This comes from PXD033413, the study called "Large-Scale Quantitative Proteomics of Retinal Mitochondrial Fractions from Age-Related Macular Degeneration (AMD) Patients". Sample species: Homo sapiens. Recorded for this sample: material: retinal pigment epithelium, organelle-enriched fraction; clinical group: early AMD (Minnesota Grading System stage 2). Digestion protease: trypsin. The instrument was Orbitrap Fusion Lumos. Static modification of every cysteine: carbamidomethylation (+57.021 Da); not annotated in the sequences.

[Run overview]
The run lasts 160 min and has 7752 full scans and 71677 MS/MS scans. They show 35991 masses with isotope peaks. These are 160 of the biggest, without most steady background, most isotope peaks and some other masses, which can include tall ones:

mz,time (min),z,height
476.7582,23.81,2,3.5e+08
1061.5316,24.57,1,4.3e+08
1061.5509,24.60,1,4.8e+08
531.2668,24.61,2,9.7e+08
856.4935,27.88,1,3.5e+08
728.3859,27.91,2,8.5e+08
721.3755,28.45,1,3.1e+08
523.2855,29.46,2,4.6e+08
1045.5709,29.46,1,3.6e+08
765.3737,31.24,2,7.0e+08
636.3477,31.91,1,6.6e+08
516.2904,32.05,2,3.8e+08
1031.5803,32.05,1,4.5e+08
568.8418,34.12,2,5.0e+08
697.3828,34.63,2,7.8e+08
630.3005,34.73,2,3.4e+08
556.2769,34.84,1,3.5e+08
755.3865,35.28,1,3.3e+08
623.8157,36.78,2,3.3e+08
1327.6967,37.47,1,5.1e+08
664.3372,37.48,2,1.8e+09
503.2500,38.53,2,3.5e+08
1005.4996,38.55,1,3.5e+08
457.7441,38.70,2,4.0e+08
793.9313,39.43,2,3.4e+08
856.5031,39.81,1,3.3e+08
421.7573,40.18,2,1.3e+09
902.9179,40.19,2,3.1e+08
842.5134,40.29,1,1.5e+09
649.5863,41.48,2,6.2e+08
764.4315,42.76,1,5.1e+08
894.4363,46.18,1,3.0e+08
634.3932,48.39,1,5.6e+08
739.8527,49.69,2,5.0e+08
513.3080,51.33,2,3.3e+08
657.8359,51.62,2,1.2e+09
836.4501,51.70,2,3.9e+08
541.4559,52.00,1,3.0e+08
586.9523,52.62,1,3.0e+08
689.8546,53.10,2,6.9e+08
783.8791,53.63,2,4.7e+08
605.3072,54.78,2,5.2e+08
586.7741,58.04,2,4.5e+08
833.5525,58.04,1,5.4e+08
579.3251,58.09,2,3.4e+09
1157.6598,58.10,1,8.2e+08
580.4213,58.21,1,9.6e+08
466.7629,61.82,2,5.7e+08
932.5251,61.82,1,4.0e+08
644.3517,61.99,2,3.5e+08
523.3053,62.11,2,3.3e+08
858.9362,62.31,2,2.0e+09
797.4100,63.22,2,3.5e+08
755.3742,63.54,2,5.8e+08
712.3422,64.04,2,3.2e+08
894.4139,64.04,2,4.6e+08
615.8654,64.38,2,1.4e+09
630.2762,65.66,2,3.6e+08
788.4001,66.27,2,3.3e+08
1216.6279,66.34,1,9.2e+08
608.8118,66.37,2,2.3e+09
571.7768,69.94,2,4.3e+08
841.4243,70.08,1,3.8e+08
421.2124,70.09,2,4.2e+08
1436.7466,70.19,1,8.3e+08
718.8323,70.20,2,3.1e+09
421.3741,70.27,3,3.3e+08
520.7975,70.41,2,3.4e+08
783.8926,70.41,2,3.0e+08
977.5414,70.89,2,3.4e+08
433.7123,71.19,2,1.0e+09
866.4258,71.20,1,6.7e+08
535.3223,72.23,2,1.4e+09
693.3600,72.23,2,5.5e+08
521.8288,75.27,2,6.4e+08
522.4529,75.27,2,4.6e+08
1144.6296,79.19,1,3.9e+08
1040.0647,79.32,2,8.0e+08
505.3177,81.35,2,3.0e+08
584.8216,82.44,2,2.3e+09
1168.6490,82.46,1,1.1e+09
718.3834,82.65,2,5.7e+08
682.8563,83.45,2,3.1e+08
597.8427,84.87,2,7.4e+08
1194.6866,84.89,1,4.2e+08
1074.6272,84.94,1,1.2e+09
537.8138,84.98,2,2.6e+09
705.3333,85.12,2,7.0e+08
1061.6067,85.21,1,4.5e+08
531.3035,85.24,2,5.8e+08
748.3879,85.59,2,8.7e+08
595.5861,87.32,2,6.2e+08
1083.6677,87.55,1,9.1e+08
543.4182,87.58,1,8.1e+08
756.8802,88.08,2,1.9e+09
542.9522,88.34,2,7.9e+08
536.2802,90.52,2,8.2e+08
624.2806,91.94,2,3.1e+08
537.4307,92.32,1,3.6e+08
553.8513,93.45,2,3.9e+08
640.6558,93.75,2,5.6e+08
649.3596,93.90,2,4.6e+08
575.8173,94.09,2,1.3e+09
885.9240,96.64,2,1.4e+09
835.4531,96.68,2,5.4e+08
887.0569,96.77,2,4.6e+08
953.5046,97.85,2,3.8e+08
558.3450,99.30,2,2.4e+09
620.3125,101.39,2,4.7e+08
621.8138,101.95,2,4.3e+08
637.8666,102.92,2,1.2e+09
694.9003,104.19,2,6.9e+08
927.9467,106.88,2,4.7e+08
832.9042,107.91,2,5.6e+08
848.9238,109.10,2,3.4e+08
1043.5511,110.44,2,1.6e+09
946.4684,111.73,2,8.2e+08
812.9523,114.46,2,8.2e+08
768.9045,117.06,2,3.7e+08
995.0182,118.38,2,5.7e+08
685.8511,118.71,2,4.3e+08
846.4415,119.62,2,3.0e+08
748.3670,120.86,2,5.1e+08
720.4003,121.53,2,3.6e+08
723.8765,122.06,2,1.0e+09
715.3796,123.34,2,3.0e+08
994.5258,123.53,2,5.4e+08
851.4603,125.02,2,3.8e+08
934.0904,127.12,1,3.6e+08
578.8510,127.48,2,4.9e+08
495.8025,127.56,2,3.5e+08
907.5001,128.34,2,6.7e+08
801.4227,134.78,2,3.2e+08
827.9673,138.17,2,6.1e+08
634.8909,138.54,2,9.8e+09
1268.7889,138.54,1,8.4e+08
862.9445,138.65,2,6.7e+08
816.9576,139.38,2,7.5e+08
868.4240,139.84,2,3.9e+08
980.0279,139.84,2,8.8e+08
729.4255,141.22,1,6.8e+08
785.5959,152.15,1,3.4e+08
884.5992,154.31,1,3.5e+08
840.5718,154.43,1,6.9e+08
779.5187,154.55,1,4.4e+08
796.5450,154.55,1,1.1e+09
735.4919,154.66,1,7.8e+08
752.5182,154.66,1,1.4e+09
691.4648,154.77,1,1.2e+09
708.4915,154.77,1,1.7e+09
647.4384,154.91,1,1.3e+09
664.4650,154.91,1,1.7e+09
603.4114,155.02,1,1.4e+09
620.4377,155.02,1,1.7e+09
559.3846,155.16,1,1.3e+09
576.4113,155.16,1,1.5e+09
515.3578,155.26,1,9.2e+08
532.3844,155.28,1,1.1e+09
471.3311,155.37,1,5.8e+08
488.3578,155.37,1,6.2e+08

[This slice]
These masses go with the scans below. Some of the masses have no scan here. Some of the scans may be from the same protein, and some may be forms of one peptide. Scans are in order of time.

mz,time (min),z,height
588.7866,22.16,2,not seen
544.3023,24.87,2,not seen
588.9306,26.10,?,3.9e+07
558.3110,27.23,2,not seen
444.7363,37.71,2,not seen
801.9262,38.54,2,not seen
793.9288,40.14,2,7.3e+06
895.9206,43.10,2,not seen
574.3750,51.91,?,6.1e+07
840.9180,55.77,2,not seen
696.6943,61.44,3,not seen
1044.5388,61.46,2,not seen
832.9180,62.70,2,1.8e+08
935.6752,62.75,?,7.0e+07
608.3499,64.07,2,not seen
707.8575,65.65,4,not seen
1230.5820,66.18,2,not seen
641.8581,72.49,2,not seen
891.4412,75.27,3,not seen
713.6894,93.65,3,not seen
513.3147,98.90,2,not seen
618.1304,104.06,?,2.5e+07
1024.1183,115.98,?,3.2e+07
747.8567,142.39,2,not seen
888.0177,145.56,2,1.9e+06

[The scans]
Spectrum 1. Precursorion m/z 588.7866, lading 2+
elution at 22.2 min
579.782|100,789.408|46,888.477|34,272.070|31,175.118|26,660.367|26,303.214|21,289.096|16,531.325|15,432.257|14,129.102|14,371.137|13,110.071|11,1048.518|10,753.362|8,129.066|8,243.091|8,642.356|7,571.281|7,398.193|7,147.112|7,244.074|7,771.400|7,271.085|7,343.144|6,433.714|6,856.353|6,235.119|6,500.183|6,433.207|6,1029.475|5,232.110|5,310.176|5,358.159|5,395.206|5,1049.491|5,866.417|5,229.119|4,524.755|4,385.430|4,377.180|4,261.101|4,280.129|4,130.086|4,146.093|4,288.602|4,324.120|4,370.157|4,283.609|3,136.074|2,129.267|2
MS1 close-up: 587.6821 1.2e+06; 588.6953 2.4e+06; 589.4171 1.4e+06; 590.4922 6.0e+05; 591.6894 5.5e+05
Peak annotations:
579.782 → precursor-H2O²⁺
789.408 → y6
888.477 → y7
272.070 → b2-NH3
175.118 → y1
660.367 → y5
303.214 → y2
289.096 → b2
531.325 → y4
432.257 → y3
371.137 → b3-NH3
1048.518 → y8
642.356 → y5-H2O
771.400 → y6-H2O
271.085 → b2-H2O
856.353 → b7-H2O
500.183 → b4-NH3
358.159 → int. VEE
395.206 → y6²⁺
229.119 → int. VE
524.755 → y8²⁺
261.101 → a2
370.157 → b3-H2O
Top hit: QCVEEVEKR
Certainty: confident, 99%
From: Active breakpoint cluster region-related protein (ABR, Q12979)

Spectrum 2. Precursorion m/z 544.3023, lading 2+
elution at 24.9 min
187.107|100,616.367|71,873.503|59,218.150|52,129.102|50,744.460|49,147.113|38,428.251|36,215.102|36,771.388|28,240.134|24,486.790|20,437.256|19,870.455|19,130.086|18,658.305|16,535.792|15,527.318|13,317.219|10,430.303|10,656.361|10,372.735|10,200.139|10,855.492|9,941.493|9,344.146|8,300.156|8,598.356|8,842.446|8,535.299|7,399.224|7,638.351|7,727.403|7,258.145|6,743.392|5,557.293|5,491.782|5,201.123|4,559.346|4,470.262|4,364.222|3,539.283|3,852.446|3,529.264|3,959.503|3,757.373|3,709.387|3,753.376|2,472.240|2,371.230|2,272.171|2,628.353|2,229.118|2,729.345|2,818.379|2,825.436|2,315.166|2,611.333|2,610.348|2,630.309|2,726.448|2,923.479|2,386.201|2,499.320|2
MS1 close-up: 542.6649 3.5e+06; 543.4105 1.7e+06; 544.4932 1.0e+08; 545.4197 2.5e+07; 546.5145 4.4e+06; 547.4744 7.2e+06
Peak annotations:
187.107 → a2
616.367 → y6
873.503 → y8
218.150 → y2
129.102 → y1-H2O
744.460 → y7
147.113 → y1
428.251 → y8-H2O²⁺
215.102 → b2
771.388 → b7
240.134 → int. EK-H2O
486.790 → y9²⁺
437.256 → y8²⁺
870.455 → b8
130.086 → y1-NH3
658.305 → b6
535.792 → precursor-NH3²⁺
317.219 → y3
430.303 → y4
372.735 → y7²⁺
200.139 → y2-H2O
855.492 → y8-H2O
941.493 → b9
344.146 → b3
300.156 → int. GEL
598.356 → y6-H2O
535.299 → precursor-H2O²⁺
399.224 → int. GELV
258.145 → int. EK
743.392 → a7
201.123 → y2-NH3
559.346 → y5
364.222 → y7-NH3²⁺
852.446 → b8-H2O
529.264 → b5
753.376 → b7-H2O
472.240 → b4
229.118 → int. VE
315.166 → int. EKG
630.309 → a6
726.448 → y7-H2O
923.479 → b9-H2O
386.201 → b7²⁺
Top hit: DVEKGELVAK
Certainty: confident, 99%
From: Retinol dehydrogenase 11 (RDH11, Q8TC12)

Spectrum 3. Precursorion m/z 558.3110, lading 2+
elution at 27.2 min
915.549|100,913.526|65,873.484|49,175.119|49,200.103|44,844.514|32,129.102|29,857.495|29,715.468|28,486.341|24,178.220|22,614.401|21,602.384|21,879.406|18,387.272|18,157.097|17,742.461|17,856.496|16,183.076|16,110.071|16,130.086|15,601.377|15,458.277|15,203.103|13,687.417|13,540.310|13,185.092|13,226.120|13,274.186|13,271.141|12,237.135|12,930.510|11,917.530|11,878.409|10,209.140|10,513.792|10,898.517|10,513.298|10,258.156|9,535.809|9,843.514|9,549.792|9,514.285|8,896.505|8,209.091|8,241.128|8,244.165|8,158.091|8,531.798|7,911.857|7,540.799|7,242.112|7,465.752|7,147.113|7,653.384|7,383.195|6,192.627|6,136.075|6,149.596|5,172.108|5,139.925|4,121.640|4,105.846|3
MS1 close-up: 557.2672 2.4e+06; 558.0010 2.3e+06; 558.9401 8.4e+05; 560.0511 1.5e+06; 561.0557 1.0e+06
Peak annotations:
913.526 → y8
175.119 → y1
486.341 → y4
614.401 → y5
387.272 → y3
742.461 → y6
856.496 → y7
203.103 → b2
185.092 → b2-H2O
274.186 → y2
549.792 → precursor-NH3²⁺
896.505 → y8-NH3
158.091 → y1-NH3
242.112 → b3-H2O
Top hit: TTGNQQVLVR
Certainty: confident, 99%
From: Retinol dehydrogenase 11 (RDH11, Q8TC12)

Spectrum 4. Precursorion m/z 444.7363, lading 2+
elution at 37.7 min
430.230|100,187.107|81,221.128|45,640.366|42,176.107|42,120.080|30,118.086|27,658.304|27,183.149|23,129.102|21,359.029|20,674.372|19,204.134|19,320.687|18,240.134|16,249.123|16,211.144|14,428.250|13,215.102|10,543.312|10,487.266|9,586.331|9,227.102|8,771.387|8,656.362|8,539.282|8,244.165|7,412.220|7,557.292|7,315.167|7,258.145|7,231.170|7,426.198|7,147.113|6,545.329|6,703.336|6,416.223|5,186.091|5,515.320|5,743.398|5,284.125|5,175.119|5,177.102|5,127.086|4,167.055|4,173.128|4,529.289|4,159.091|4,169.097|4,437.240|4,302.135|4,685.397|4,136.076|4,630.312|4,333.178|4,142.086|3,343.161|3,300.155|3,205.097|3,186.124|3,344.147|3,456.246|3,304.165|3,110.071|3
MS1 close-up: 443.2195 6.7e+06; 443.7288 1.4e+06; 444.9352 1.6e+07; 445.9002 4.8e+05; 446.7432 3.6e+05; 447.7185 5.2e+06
Peak annotations:
187.107 → a2
118.086 → y1
658.304 → b6
674.372 → y6
428.250 → int. KGEL
215.102 → b2
771.387 → b7
656.362 → y6-H2O
315.167 → int. EKG
231.170 → y2
545.329 → y5
743.398 → a7
630.312 → a6
300.155 → int. GEL
344.147 → b3
Top hit: DVEKGELV
Certainty: possible, 45%
Runners-up: DVEVLEGK [unlikely, 5%]
Different peptides fit this precursor.
From: Retinol dehydrogenase 11 (RDH11, Q8TC12), if the peptide is right

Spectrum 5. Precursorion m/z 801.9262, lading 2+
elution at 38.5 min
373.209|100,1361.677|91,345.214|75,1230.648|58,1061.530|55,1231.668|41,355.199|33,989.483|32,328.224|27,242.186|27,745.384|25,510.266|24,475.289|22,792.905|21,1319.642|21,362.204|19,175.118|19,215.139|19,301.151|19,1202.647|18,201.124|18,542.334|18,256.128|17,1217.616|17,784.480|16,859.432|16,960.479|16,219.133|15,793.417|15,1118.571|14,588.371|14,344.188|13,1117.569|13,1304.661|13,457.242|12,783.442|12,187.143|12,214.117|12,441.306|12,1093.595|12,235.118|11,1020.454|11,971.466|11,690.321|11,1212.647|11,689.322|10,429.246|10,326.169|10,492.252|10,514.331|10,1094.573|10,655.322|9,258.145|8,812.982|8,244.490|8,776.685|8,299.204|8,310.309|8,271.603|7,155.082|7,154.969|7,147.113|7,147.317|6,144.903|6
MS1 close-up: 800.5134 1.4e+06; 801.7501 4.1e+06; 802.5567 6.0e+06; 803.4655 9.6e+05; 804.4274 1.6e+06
Peak annotations:
373.209 → y4
1361.677 → y14
1230.648 → b12
1061.530 → y10
355.199 → y4-H2O
242.186 → b2
745.384 → y15²⁺
510.266 → y5
301.151 → int. GSGV
1202.647 → a12
201.124 → y2-H2O
542.334 → b6
256.128 → int. PGT
1217.616 → y12
859.432 → y8
960.479 → y9
219.133 → y2
793.417 → precursor-NH3²⁺
1304.661 → y13
1093.595 → b11
235.118 → int. HP
1212.647 → b12-H2O
492.252 → y5-H2O
258.145 → y3-H2O
299.204 → b3
155.082 → int. PG
Top hit: LKGSGVTTYSVHPGTV
Certainty: confident, 99%
From: Retinol dehydrogenase 11 (RDH11, Q8TC12)

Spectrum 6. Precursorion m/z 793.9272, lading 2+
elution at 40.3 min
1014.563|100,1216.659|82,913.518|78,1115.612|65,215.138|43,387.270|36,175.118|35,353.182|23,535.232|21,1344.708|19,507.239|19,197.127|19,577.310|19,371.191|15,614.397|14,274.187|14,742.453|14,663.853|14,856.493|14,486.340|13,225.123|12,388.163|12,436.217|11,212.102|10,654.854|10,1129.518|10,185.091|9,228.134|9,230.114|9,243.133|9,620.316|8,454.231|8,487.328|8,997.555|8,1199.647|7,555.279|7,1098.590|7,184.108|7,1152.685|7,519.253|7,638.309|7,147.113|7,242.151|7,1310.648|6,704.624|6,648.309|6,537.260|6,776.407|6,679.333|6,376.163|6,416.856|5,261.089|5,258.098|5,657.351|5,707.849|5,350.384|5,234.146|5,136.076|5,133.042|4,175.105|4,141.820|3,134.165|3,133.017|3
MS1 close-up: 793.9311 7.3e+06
Against scan 3, the neutral mass is about 471.23 Da heavier. Recurring here: scan 3's y1, y2, y3, y4, y5, y6, y7 and y8.
Peak annotations:
1014.563 → y9
1216.659 → y11
913.518 → y8
1115.612 → y10
215.138 → a2
387.270 → y3
175.118 → y1
353.182 → b3-H2O
1344.708 → y12
371.191 → b3
614.397 → y5
274.187 → y2
742.453 → y6
663.853 → y12-H2O²⁺
856.493 → y7
486.340 → y4
225.123 → b2-H2O
212.102 → int. QT-H2O
228.134 → int. QV
230.114 → int. QT
243.133 → b2
454.231 → b4-H2O
555.279 → b5-H2O
1098.590 → y10-NH3
Top hit: EIQTTTGNQQVLVR
Certainty: confident, 99%
From: Retinol dehydrogenase 11 (RDH11, Q8TC12)

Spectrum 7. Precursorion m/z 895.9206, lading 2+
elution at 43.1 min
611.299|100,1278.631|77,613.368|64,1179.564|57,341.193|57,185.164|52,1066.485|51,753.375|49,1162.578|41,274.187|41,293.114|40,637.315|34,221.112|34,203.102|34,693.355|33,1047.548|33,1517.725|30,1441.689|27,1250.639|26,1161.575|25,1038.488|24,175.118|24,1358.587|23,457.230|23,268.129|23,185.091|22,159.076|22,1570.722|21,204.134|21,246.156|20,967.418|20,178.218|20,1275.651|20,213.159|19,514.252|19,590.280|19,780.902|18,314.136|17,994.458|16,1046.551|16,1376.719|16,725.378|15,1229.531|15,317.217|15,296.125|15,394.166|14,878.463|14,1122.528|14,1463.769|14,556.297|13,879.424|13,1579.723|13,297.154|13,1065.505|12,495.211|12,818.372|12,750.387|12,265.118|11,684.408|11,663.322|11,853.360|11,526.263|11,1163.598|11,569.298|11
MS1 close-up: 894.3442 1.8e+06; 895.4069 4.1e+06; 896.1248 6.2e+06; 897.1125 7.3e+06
Peak annotations:
1278.631 → b14
1179.564 → b13
185.164 → a2
753.375 → b7
221.112 → y2
203.102 → y2-H2O
1441.689 → b15
1038.488 → y11
1570.722 → b16
213.159 → b2
590.280 → b13²⁺
725.378 → a7
1122.528 → b12
1065.505 → b11
495.211 → y4-H2O
Top hit: LVSGMQHPGSAGGVYETT
Certainty: probable, 90%
From: Protein ERGIC-53 (LMAN1, P49257)

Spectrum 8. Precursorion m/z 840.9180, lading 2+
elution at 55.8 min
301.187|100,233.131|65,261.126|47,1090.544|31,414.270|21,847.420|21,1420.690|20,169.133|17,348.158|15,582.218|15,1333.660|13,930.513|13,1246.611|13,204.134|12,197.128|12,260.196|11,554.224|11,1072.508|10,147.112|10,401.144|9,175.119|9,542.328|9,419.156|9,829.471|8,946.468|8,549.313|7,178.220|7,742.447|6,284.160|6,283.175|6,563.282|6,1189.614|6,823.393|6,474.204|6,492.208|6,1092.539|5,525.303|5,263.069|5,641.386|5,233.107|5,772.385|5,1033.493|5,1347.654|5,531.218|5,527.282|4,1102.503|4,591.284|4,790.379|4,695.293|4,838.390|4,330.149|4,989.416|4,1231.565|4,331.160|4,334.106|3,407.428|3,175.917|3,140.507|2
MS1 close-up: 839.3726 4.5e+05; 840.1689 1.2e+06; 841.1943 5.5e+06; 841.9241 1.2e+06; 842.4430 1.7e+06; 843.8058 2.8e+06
Peak annotations:
301.187 → y3
233.131 → a2
261.126 → b2
1090.544 → y10
414.270 → y4
1420.690 → y14
348.158 → b3
1333.660 → y13
930.513 → y9
204.134 → y2
197.128 → b2-CH4SO
147.112 → y1
542.328 → y5
829.471 → y8
742.447 → y7
284.160 → y3-NH3
283.175 → y3-H2O
563.282 → a6
1189.614 → y11
474.204 → b5-H2O
492.208 → b5
525.303 → y5-NH3
641.386 → y6
527.282 → b6-CH4SO
591.284 → b6
330.149 → b3-H2O
331.160 → int. SSGV
Top hit: M[+15.9949]LSSGVCTSTVQLPGK
Certainty: confident, 99%
From: Retinol dehydrogenase 11 (RDH11, Q8TC12)

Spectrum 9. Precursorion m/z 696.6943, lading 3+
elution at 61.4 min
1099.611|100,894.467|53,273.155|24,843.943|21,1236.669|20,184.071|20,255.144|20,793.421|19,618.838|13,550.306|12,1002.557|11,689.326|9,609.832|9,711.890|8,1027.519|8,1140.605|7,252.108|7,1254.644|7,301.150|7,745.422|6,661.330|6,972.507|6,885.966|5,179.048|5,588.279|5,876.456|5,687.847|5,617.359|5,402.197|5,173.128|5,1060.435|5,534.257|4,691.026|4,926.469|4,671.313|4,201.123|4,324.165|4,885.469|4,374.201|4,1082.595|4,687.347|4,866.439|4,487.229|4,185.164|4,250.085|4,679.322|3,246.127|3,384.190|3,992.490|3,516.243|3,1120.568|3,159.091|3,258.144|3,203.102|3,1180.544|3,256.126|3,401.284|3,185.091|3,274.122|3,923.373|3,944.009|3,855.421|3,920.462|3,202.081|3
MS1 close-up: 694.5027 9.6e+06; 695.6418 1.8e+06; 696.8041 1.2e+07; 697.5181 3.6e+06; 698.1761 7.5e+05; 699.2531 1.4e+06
Peak annotations:
1099.611 → y10
894.467 → y16²⁺
273.155 → a4
843.943 → y15²⁺
1236.669 → y11
184.071 → b3-H2O
793.421 → y14²⁺
618.838 → y11²⁺
550.306 → y10²⁺
1002.557 → y9
609.832 → y11-H2O²⁺
711.890 → y13²⁺
301.150 → b4
745.422 → y6
972.507 → y18²⁺
885.966 → y16-NH3²⁺
617.359 → y5
402.197 → b5
173.128 → int. VT-CO
691.026 → precursor-NH3³⁺
201.123 → int. VT
324.165 → int. SVH
885.469 → y16-H2O²⁺
374.201 → a5
1082.595 → y10-NH3
487.229 → int. YSVH
384.190 → b5-H2O
258.144 → int. GVT
203.102 → int. TT
401.284 → y3
185.091 → int. TT-H2O
944.009 → y17²⁺
202.081 → b3
Top hit: GSGVTTYSVHPGTVQSELVR[+14.0157]
Certainty: likely, 65%
Runners-up: GSGVTTYSVHPGTVQSE[+14.0157]LVR [unlikely, 25%]
The doubt is over which residue is modified.
From: Retinol dehydrogenase 11 (RDH11, Q8TC12)

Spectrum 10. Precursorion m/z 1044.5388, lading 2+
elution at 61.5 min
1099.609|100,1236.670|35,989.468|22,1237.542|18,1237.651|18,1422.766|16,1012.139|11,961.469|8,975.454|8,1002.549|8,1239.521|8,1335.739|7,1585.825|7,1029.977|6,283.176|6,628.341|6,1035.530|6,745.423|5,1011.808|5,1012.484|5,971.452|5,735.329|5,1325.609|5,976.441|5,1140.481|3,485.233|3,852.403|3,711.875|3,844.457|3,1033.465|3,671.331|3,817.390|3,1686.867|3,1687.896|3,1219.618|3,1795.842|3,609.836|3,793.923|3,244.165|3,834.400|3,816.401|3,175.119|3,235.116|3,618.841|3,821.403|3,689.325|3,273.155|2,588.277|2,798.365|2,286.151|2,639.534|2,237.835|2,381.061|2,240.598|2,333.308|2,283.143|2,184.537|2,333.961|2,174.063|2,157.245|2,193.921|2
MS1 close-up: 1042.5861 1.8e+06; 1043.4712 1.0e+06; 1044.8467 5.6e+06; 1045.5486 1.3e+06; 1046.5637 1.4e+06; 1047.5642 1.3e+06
Peak annotations:
1099.609 → y10
1236.670 → y11
989.468 → b10
1422.766 → y13
961.469 → a10
1002.549 → y9
1335.739 → y12
1585.825 → y14
1035.530 → precursor-H2O²⁺
745.423 → y6
971.452 → b10-H2O
735.329 → b8-H2O
485.233 → b6-H2O
852.403 → b9
711.875 → y13²⁺
1686.867 → y15
609.836 → y11-H2O²⁺
834.400 → b9-H2O
175.119 → y1
618.841 → y11²⁺
283.143 → b4-H2O
Top hit: GSGVTTYSVHPGTVQSE[+14.0157]LVR
Certainty: unlikely, 35%
From: Retinol dehydrogenase 11 (RDH11, Q8TC12), if the peptide is right

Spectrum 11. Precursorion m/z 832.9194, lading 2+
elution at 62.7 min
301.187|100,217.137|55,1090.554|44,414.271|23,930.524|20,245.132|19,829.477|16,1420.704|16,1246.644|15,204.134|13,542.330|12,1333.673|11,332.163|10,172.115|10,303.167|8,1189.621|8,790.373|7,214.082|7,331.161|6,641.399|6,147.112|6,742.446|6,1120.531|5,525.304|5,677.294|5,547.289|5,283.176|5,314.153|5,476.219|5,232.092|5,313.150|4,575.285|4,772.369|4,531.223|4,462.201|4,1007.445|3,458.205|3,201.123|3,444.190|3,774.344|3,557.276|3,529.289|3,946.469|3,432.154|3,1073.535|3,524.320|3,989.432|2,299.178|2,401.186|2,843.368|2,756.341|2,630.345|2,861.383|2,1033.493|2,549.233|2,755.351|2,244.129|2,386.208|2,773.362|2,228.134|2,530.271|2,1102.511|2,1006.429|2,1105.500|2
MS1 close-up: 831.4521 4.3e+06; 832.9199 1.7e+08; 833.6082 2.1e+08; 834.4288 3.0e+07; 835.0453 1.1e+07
Relative to scan 8, the neutral mass is about 16.00 Da lighter. Recurring here: scan 8's y6, y7, y8, y9, y10, y11, y13 and y14. Moved by the same mass: that scan's b2 to 245.132, b3 to 332.163, b5 to 476.219, b6 to 575.285.
Peak annotations:
301.187 → y3
217.137 → a2
1090.554 → y10
414.271 → y4
930.524 → y9
245.132 → b2
829.477 → y8
1420.704 → y14
1246.644 → y12
204.134 → y2
542.330 → y5
1333.673 → y13
332.163 → b3
1189.621 → y11
214.082 → int. SSG-H2O
331.161 → int. SSGV
641.399 → y6
147.112 → y1
742.446 → y7
525.304 → y5-NH3
547.289 → a6
283.176 → y3-H2O
314.153 → b3-H2O
476.219 → b5
232.092 → int. SSG
575.285 → b6
458.205 → b5-H2O
201.123 → int. LS
557.276 → b6-H2O
1073.535 → y10-NH3
401.186 → b4-H2O
244.129 → int. SGV
228.134 → int. VQ
1006.429 → b10-H2O
1105.500 → b11-H2O
Top hit: MLSSGVCTSTVQLPGK
Certainty: confident, 99%
From: Retinol dehydrogenase 11 (RDH11, Q8TC12)

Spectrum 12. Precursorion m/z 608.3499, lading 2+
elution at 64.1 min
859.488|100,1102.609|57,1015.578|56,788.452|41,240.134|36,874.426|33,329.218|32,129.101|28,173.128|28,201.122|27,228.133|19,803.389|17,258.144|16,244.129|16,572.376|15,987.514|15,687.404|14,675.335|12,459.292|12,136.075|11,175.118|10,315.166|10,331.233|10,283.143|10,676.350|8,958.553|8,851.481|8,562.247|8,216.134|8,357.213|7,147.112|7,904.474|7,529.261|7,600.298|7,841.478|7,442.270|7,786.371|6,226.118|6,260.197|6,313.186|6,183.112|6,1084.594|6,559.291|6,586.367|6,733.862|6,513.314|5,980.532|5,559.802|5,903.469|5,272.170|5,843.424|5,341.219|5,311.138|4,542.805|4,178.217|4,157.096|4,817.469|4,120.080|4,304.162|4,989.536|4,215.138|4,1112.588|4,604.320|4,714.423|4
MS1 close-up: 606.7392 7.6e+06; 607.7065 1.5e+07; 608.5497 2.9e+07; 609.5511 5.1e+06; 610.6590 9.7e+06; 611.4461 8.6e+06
Peak annotations:
859.488 → y8
1102.609 → y11
1015.578 → y10
788.452 → y7
240.134 → b3-H2O
329.218 → a4
129.101 → y1-H2O
173.128 → a2
201.122 → b2
258.144 → b3
244.129 → int. SGV
572.376 → y5
687.404 → y6
459.292 → y4
315.166 → int. SGVA
331.233 → y3
958.553 → y9
357.213 → b4
147.112 → y1
841.478 → y8-H2O
442.270 → y4-NH3
226.118 → int. SGV-H2O
260.197 → y2
313.186 → int. IQA
183.112 → b2-H2O
1084.594 → y11-H2O
542.805 → y11-H2O²⁺
157.096 → int. GV
Top hit: ISGVATDIQALK
Certainty: confident, 99%
From: Active breakpoint cluster region-related protein (ABR, Q12979)
Further peaks fit a co-eluting peptide: AGVLAQLEEER [z=2] - y1 175.118, b3 228.133, y2 304.162, b4 341.219, y4 562.247, y6 803.389, y7 874.426, y8 987.514

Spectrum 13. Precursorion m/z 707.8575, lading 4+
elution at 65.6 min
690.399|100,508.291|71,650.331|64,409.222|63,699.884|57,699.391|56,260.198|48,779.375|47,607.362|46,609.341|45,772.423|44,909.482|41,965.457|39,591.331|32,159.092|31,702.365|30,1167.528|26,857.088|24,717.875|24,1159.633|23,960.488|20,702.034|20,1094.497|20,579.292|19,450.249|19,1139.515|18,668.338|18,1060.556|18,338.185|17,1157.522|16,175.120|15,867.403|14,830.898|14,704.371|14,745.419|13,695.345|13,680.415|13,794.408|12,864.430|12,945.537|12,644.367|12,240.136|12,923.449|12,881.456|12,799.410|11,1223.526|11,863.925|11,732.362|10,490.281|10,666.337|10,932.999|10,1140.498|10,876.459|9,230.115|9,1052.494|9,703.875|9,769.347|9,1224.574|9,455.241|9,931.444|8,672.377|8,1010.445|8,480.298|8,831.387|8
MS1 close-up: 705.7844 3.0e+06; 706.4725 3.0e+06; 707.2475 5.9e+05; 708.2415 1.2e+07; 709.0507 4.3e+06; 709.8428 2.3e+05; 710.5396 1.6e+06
Peak annotations:
260.198 → y2
772.423 → b7
909.482 → b8
857.088 → b24³⁺
717.875 → b15²⁺
960.488 → y18²⁺
668.338 → b14²⁺
864.430 → b17²⁺ M+1
644.367 → b6
799.410 → b16²⁺
863.925 → b17²⁺
455.241 → b8²⁺
Top hit: RLVSGMQHPGSAGGVYETTQHFIDIK
Certainty: probable, 90%
From: Protein ERGIC-53 (LMAN1, P49257)

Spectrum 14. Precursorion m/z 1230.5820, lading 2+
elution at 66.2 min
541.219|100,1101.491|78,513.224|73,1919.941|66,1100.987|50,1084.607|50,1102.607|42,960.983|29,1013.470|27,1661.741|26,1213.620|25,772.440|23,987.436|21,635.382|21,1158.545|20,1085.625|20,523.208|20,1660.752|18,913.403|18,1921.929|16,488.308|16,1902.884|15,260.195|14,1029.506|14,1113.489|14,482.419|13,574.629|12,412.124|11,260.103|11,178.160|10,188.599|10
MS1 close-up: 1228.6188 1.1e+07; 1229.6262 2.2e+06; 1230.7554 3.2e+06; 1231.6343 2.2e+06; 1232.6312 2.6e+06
Peak annotations:
541.219 → b5
1101.491 → b21²⁺ M+1
513.224 → a5
1919.941 → y18
1100.987 → b21²⁺
1102.607 → y9
1213.620 → y10-H2O
772.440 → y6
635.382 → y5
1158.545 → y21²⁺
523.208 → b5-H2O
913.403 → b18²⁺
488.308 → y4
260.195 → y2
Top hit: SGMQHPGSAGGVYETTQHFIDIK
Certainty: probable, 90%
From: Protein ERGIC-53 (LMAN1, P49257)

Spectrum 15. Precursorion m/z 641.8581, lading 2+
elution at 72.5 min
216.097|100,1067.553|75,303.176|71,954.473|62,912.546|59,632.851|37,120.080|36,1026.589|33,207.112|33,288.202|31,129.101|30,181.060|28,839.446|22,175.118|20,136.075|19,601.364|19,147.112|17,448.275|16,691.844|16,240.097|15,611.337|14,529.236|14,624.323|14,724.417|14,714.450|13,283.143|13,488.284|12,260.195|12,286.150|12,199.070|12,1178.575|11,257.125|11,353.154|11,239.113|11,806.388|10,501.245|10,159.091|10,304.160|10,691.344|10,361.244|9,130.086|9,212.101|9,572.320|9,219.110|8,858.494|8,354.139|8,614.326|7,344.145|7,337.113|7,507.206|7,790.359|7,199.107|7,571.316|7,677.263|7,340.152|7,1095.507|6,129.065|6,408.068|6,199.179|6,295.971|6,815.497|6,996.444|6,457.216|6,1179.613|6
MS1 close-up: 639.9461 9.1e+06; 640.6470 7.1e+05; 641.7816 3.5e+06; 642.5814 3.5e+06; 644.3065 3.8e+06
Peak annotations:
912.546 → y8
632.851 → precursor-H2O²⁺
1026.589 → y9
288.202 → y2
175.118 → y1
601.364 → y5
240.097 → b2-NH3
714.450 → y6
488.284 → y4
257.125 → b2
353.154 → b3-H2O
239.113 → b2-H2O
354.139 → b3-NH3
815.497 → y7
Top hit: QQNPTLLAELR
Certainty: confident, 99%
From: Dystrobrevin alpha (DTNA, Q9Y4J8) (or a close relative)

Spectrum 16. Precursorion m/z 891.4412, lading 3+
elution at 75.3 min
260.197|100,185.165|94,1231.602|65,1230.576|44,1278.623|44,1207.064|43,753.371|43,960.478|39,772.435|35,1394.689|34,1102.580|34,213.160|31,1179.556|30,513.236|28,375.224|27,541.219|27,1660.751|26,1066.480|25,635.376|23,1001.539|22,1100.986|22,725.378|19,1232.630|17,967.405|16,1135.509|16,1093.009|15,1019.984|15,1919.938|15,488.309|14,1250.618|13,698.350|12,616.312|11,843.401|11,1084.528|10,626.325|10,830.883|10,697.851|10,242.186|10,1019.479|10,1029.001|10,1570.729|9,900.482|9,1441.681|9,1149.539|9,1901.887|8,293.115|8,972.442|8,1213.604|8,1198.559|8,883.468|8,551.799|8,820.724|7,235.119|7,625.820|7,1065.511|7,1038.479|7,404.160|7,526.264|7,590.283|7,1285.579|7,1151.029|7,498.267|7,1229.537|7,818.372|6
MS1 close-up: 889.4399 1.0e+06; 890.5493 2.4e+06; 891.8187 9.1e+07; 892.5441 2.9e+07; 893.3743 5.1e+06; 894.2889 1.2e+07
Against scan 13, this peptide measures about 156.10 Da lighter. The peaks in common include that scan's y2 and y18²⁺. Shifted by that mass, divided by the ion's charge: scan 13's b7 to 616.312 (b6 here), b8 to 753.371 (b7 here), b14²⁺ to 590.283 (b13²⁺ here).
Peak annotations:
260.197 → y2
185.165 → a2
1230.576 → y23²⁺
1278.623 → b14
1207.064 → b23²⁺
753.371 → b7
960.478 → y18²⁺
772.435 → y6
1394.689 → y11
1102.580 → y9
213.160 → b2
1179.556 → b13
375.224 → y3
635.376 → y5
1001.539 → y8
725.378 → a7
1093.009 → b21²⁺
1019.984 → b20²⁺ M+1
1919.938 → y18
488.309 → y4
698.350 → y11²⁺ M+1
616.312 → b6
1084.528 → y20-NH3²⁺
697.851 → y11²⁺
242.186 → y2-H2O
1019.479 → b20²⁺
1029.001 → y19²⁺
1570.729 → b16
900.482 → y7
1441.681 → b15
1149.539 → b22²⁺
293.115 → int. YE
1198.559 → b23-NH3²⁺
883.468 → y7-NH3
551.799 → y9²⁺
820.724 → y23³⁺
235.119 → int. HP
1065.511 → b11
404.160 → int. SGMQ
590.283 → b13²⁺
Top hit: LVSGMQHPGSAGGVYETTQHFIDIK
Certainty: confident, 99%
From: Protein ERGIC-53 (LMAN1, P49257)

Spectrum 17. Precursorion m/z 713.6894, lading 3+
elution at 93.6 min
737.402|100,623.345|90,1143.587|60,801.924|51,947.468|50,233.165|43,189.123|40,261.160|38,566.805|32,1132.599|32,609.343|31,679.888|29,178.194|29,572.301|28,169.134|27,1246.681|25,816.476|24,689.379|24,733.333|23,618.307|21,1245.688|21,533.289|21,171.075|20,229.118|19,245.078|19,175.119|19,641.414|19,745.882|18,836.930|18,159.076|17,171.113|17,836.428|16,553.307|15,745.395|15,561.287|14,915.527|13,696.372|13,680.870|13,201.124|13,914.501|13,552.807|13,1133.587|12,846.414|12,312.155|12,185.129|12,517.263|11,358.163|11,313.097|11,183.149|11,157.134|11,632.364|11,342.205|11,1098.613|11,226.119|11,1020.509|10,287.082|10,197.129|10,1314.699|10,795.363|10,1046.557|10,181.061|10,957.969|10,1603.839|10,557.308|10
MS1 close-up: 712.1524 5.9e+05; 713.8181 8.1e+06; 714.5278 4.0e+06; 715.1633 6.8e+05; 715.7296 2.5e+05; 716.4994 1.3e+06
Peak annotations:
737.402 → b12²⁺
623.345 → b10²⁺
801.924 → b13²⁺
233.165 → a2
189.123 → y2
261.160 → b2
566.805 → b9²⁺
1132.599 → b9
679.888 → b11²⁺
1246.681 → b10 M+1
689.379 → b5
1245.688 → b10
533.289 → a4
171.113 → y2-H2O
561.287 → b4
914.501 → b7
358.163 → int. LDE
342.205 → int. ILD
557.308 → int. PQFAI
Top hit: LFYHKPQFAILDECTSAV
Certainty: confident, 99%
From: ATP-binding cassette sub-family D member 3 (ABCD3, P28288)

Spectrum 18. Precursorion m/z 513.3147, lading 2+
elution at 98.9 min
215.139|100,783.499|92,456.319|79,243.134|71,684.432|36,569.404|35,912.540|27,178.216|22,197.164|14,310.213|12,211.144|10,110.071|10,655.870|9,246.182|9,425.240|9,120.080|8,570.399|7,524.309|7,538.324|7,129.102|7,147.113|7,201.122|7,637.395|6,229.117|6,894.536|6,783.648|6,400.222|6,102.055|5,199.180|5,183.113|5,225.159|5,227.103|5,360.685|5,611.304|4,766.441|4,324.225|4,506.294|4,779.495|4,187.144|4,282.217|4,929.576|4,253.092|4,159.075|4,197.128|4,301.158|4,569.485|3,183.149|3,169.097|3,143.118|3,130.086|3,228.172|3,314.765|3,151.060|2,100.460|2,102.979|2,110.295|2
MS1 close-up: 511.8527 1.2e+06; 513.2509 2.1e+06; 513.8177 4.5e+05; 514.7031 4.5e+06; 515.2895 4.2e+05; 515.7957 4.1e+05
Peak annotations:
215.139 → a2
783.499 → y7
456.319 → y4
243.134 → b2
684.432 → y6
569.404 → y5
912.540 → y8
310.213 → int. PLV
211.144 → int. IP
246.182 → y2
425.240 → int. VDIP
129.102 → y1-H2O
147.113 → y1
201.122 → int. EV-CO
229.117 → int. EV
894.536 → y8-H2O
102.055 → E immonium
183.149 → int. IP-CO
130.086 → y1-NH3
228.172 → y2-H2O
Top hit: LEVDIPLVK
Certainty: confident, 99%
From: Eukaryotic translation initiation factor 4 gamma 2 (EIF4G2, P78344)

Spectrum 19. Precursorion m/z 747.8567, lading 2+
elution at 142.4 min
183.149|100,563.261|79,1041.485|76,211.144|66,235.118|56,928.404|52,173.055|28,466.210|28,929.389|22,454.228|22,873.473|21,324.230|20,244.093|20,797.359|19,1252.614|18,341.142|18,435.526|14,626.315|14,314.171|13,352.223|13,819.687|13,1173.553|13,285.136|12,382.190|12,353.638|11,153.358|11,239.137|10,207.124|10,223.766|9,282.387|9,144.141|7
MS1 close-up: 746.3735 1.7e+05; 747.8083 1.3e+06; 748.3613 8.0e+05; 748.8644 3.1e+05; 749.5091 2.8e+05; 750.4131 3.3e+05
Peak annotations:
1041.485 → y8
454.228 → b4
341.142 → b3
Top hit: EPNLCLVM[+15.9949]EFAR
Certainty: possible, 50%
Runners-up: EPNLLCVM[+15.9949]EFAR [unlikely, 5%]
Two adjacent residues could be the other way round.
From: Mitogen-activated protein kinase kinase kinase 9 (MAP3K9, P80192), if the peptide is right

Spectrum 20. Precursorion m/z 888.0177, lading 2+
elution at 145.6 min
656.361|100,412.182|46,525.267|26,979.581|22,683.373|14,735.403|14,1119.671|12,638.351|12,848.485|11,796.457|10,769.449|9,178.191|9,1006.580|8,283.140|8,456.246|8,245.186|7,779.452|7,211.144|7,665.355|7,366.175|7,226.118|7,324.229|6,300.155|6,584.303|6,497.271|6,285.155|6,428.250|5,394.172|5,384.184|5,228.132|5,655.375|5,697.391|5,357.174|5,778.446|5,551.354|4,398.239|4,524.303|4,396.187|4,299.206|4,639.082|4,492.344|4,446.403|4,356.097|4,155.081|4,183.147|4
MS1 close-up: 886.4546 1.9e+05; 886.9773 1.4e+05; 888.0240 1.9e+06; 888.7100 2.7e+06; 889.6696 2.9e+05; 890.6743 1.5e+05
Peak annotations:
656.361 → y7
412.182 → int. PGAGE
525.267 → int. PGAGEI
979.581 → y10
683.373 → b7
1119.671 → b11
638.351 → y7-H2O
796.457 → b8
769.449 → y8
1006.580 → b10
283.140 → int. PGAG
456.246 → b5
245.186 → y2
211.144 → int. IP
665.355 → b7-H2O
226.118 → int. PGA
324.229 → int. IPL
300.155 → b3
584.303 → b6
285.155 → int. GVQ
428.250 → a5
228.132 → int. VQ
655.375 → a7
357.174 → b4
778.446 → b8-H2O
155.081 → int. PG
183.147 → int. IP-CO
Top hit: GIEGVQVIPLIPGAGEII
Certainty: confident, 99%
From: ATP-binding cassette sub-family D member 3 (ABCD3, P28288)

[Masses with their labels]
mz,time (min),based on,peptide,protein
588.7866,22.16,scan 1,QCVEEVEKR,ABR
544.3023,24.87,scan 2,DVEKGELVAK,RDH11
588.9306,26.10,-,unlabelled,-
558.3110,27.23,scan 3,TTGNQQVLVR,RDH11
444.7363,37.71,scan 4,DVEKGELV (only a guess),"RDH11, if the peptide is right"
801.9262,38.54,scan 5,LKGSGVTTYSVHPGTV,RDH11
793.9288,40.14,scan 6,EIQTTTGNQQVLVR,RDH11
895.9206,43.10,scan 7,LVSGMQHPGSAGGVYETT,LMAN1
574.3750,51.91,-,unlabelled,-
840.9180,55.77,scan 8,M[+15.9949]LSSGVCTSTVQLPGK,RDH11
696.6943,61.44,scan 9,GSGVTTYSVHPGTVQSELVR[+14.0157] (site uncertain),RDH11
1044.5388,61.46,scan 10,GSGVTTYSVHPGTVQSE[+14.0157]LVR (only a guess),"RDH11, if the peptide is right"
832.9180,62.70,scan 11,MLSSGVCTSTVQLPGK,RDH11
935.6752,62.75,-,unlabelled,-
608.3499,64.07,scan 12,ISGVATDIQALK,ABR
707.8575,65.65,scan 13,RLVSGMQHPGSAGGVYETTQHFIDIK,LMAN1
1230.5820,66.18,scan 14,SGMQHPGSAGGVYETTQHFIDIK,LMAN1
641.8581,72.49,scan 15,QQNPTLLAELR,DTNA (or a close relative)
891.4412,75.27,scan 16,LVSGMQHPGSAGGVYETTQHFIDIK,LMAN1
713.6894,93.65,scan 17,LFYHKPQFAILDECTSAV,ABCD3
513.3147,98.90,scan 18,LEVDIPLVK,EIF4G2
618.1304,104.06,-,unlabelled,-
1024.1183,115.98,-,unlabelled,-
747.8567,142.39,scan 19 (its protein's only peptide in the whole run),EPNLCLVM[+15.9949]EFAR (uncertain),"MAP3K9, if the peptide is right (rests on one peptide)"
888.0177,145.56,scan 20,GIEGVQVIPLIPGAGEII,ABCD3

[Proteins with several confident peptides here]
- Scans 1 and 12: 2 peptides of Active breakpoint cluster region-related protein (ABR, Q12979). These scans cover residues 666-674 and 684-695 of its 859 residues.
- Scans 2, 3, 5, 6, 8, 9 and 11: 6 peptides of Retinol dehydrogenase 11 (RDH11, Q8TC12). These scans cover residues 27-42, 74-97 and 220-241 of its 318 residues. Scans 4 and 10 may belong here too.
- Scans 7, 13, 14 and 16: 4 peptides of Protein ERGIC-53 (LMAN1, P49257). These scans cover residues 415-440 of its 510 residues.
- Scans 17 and 20: 2 peptides of ATP-binding cassette sub-family D member 3 (ABCD3, P28288). These scans cover residues 417-434 and 584-601 of its 659 residues.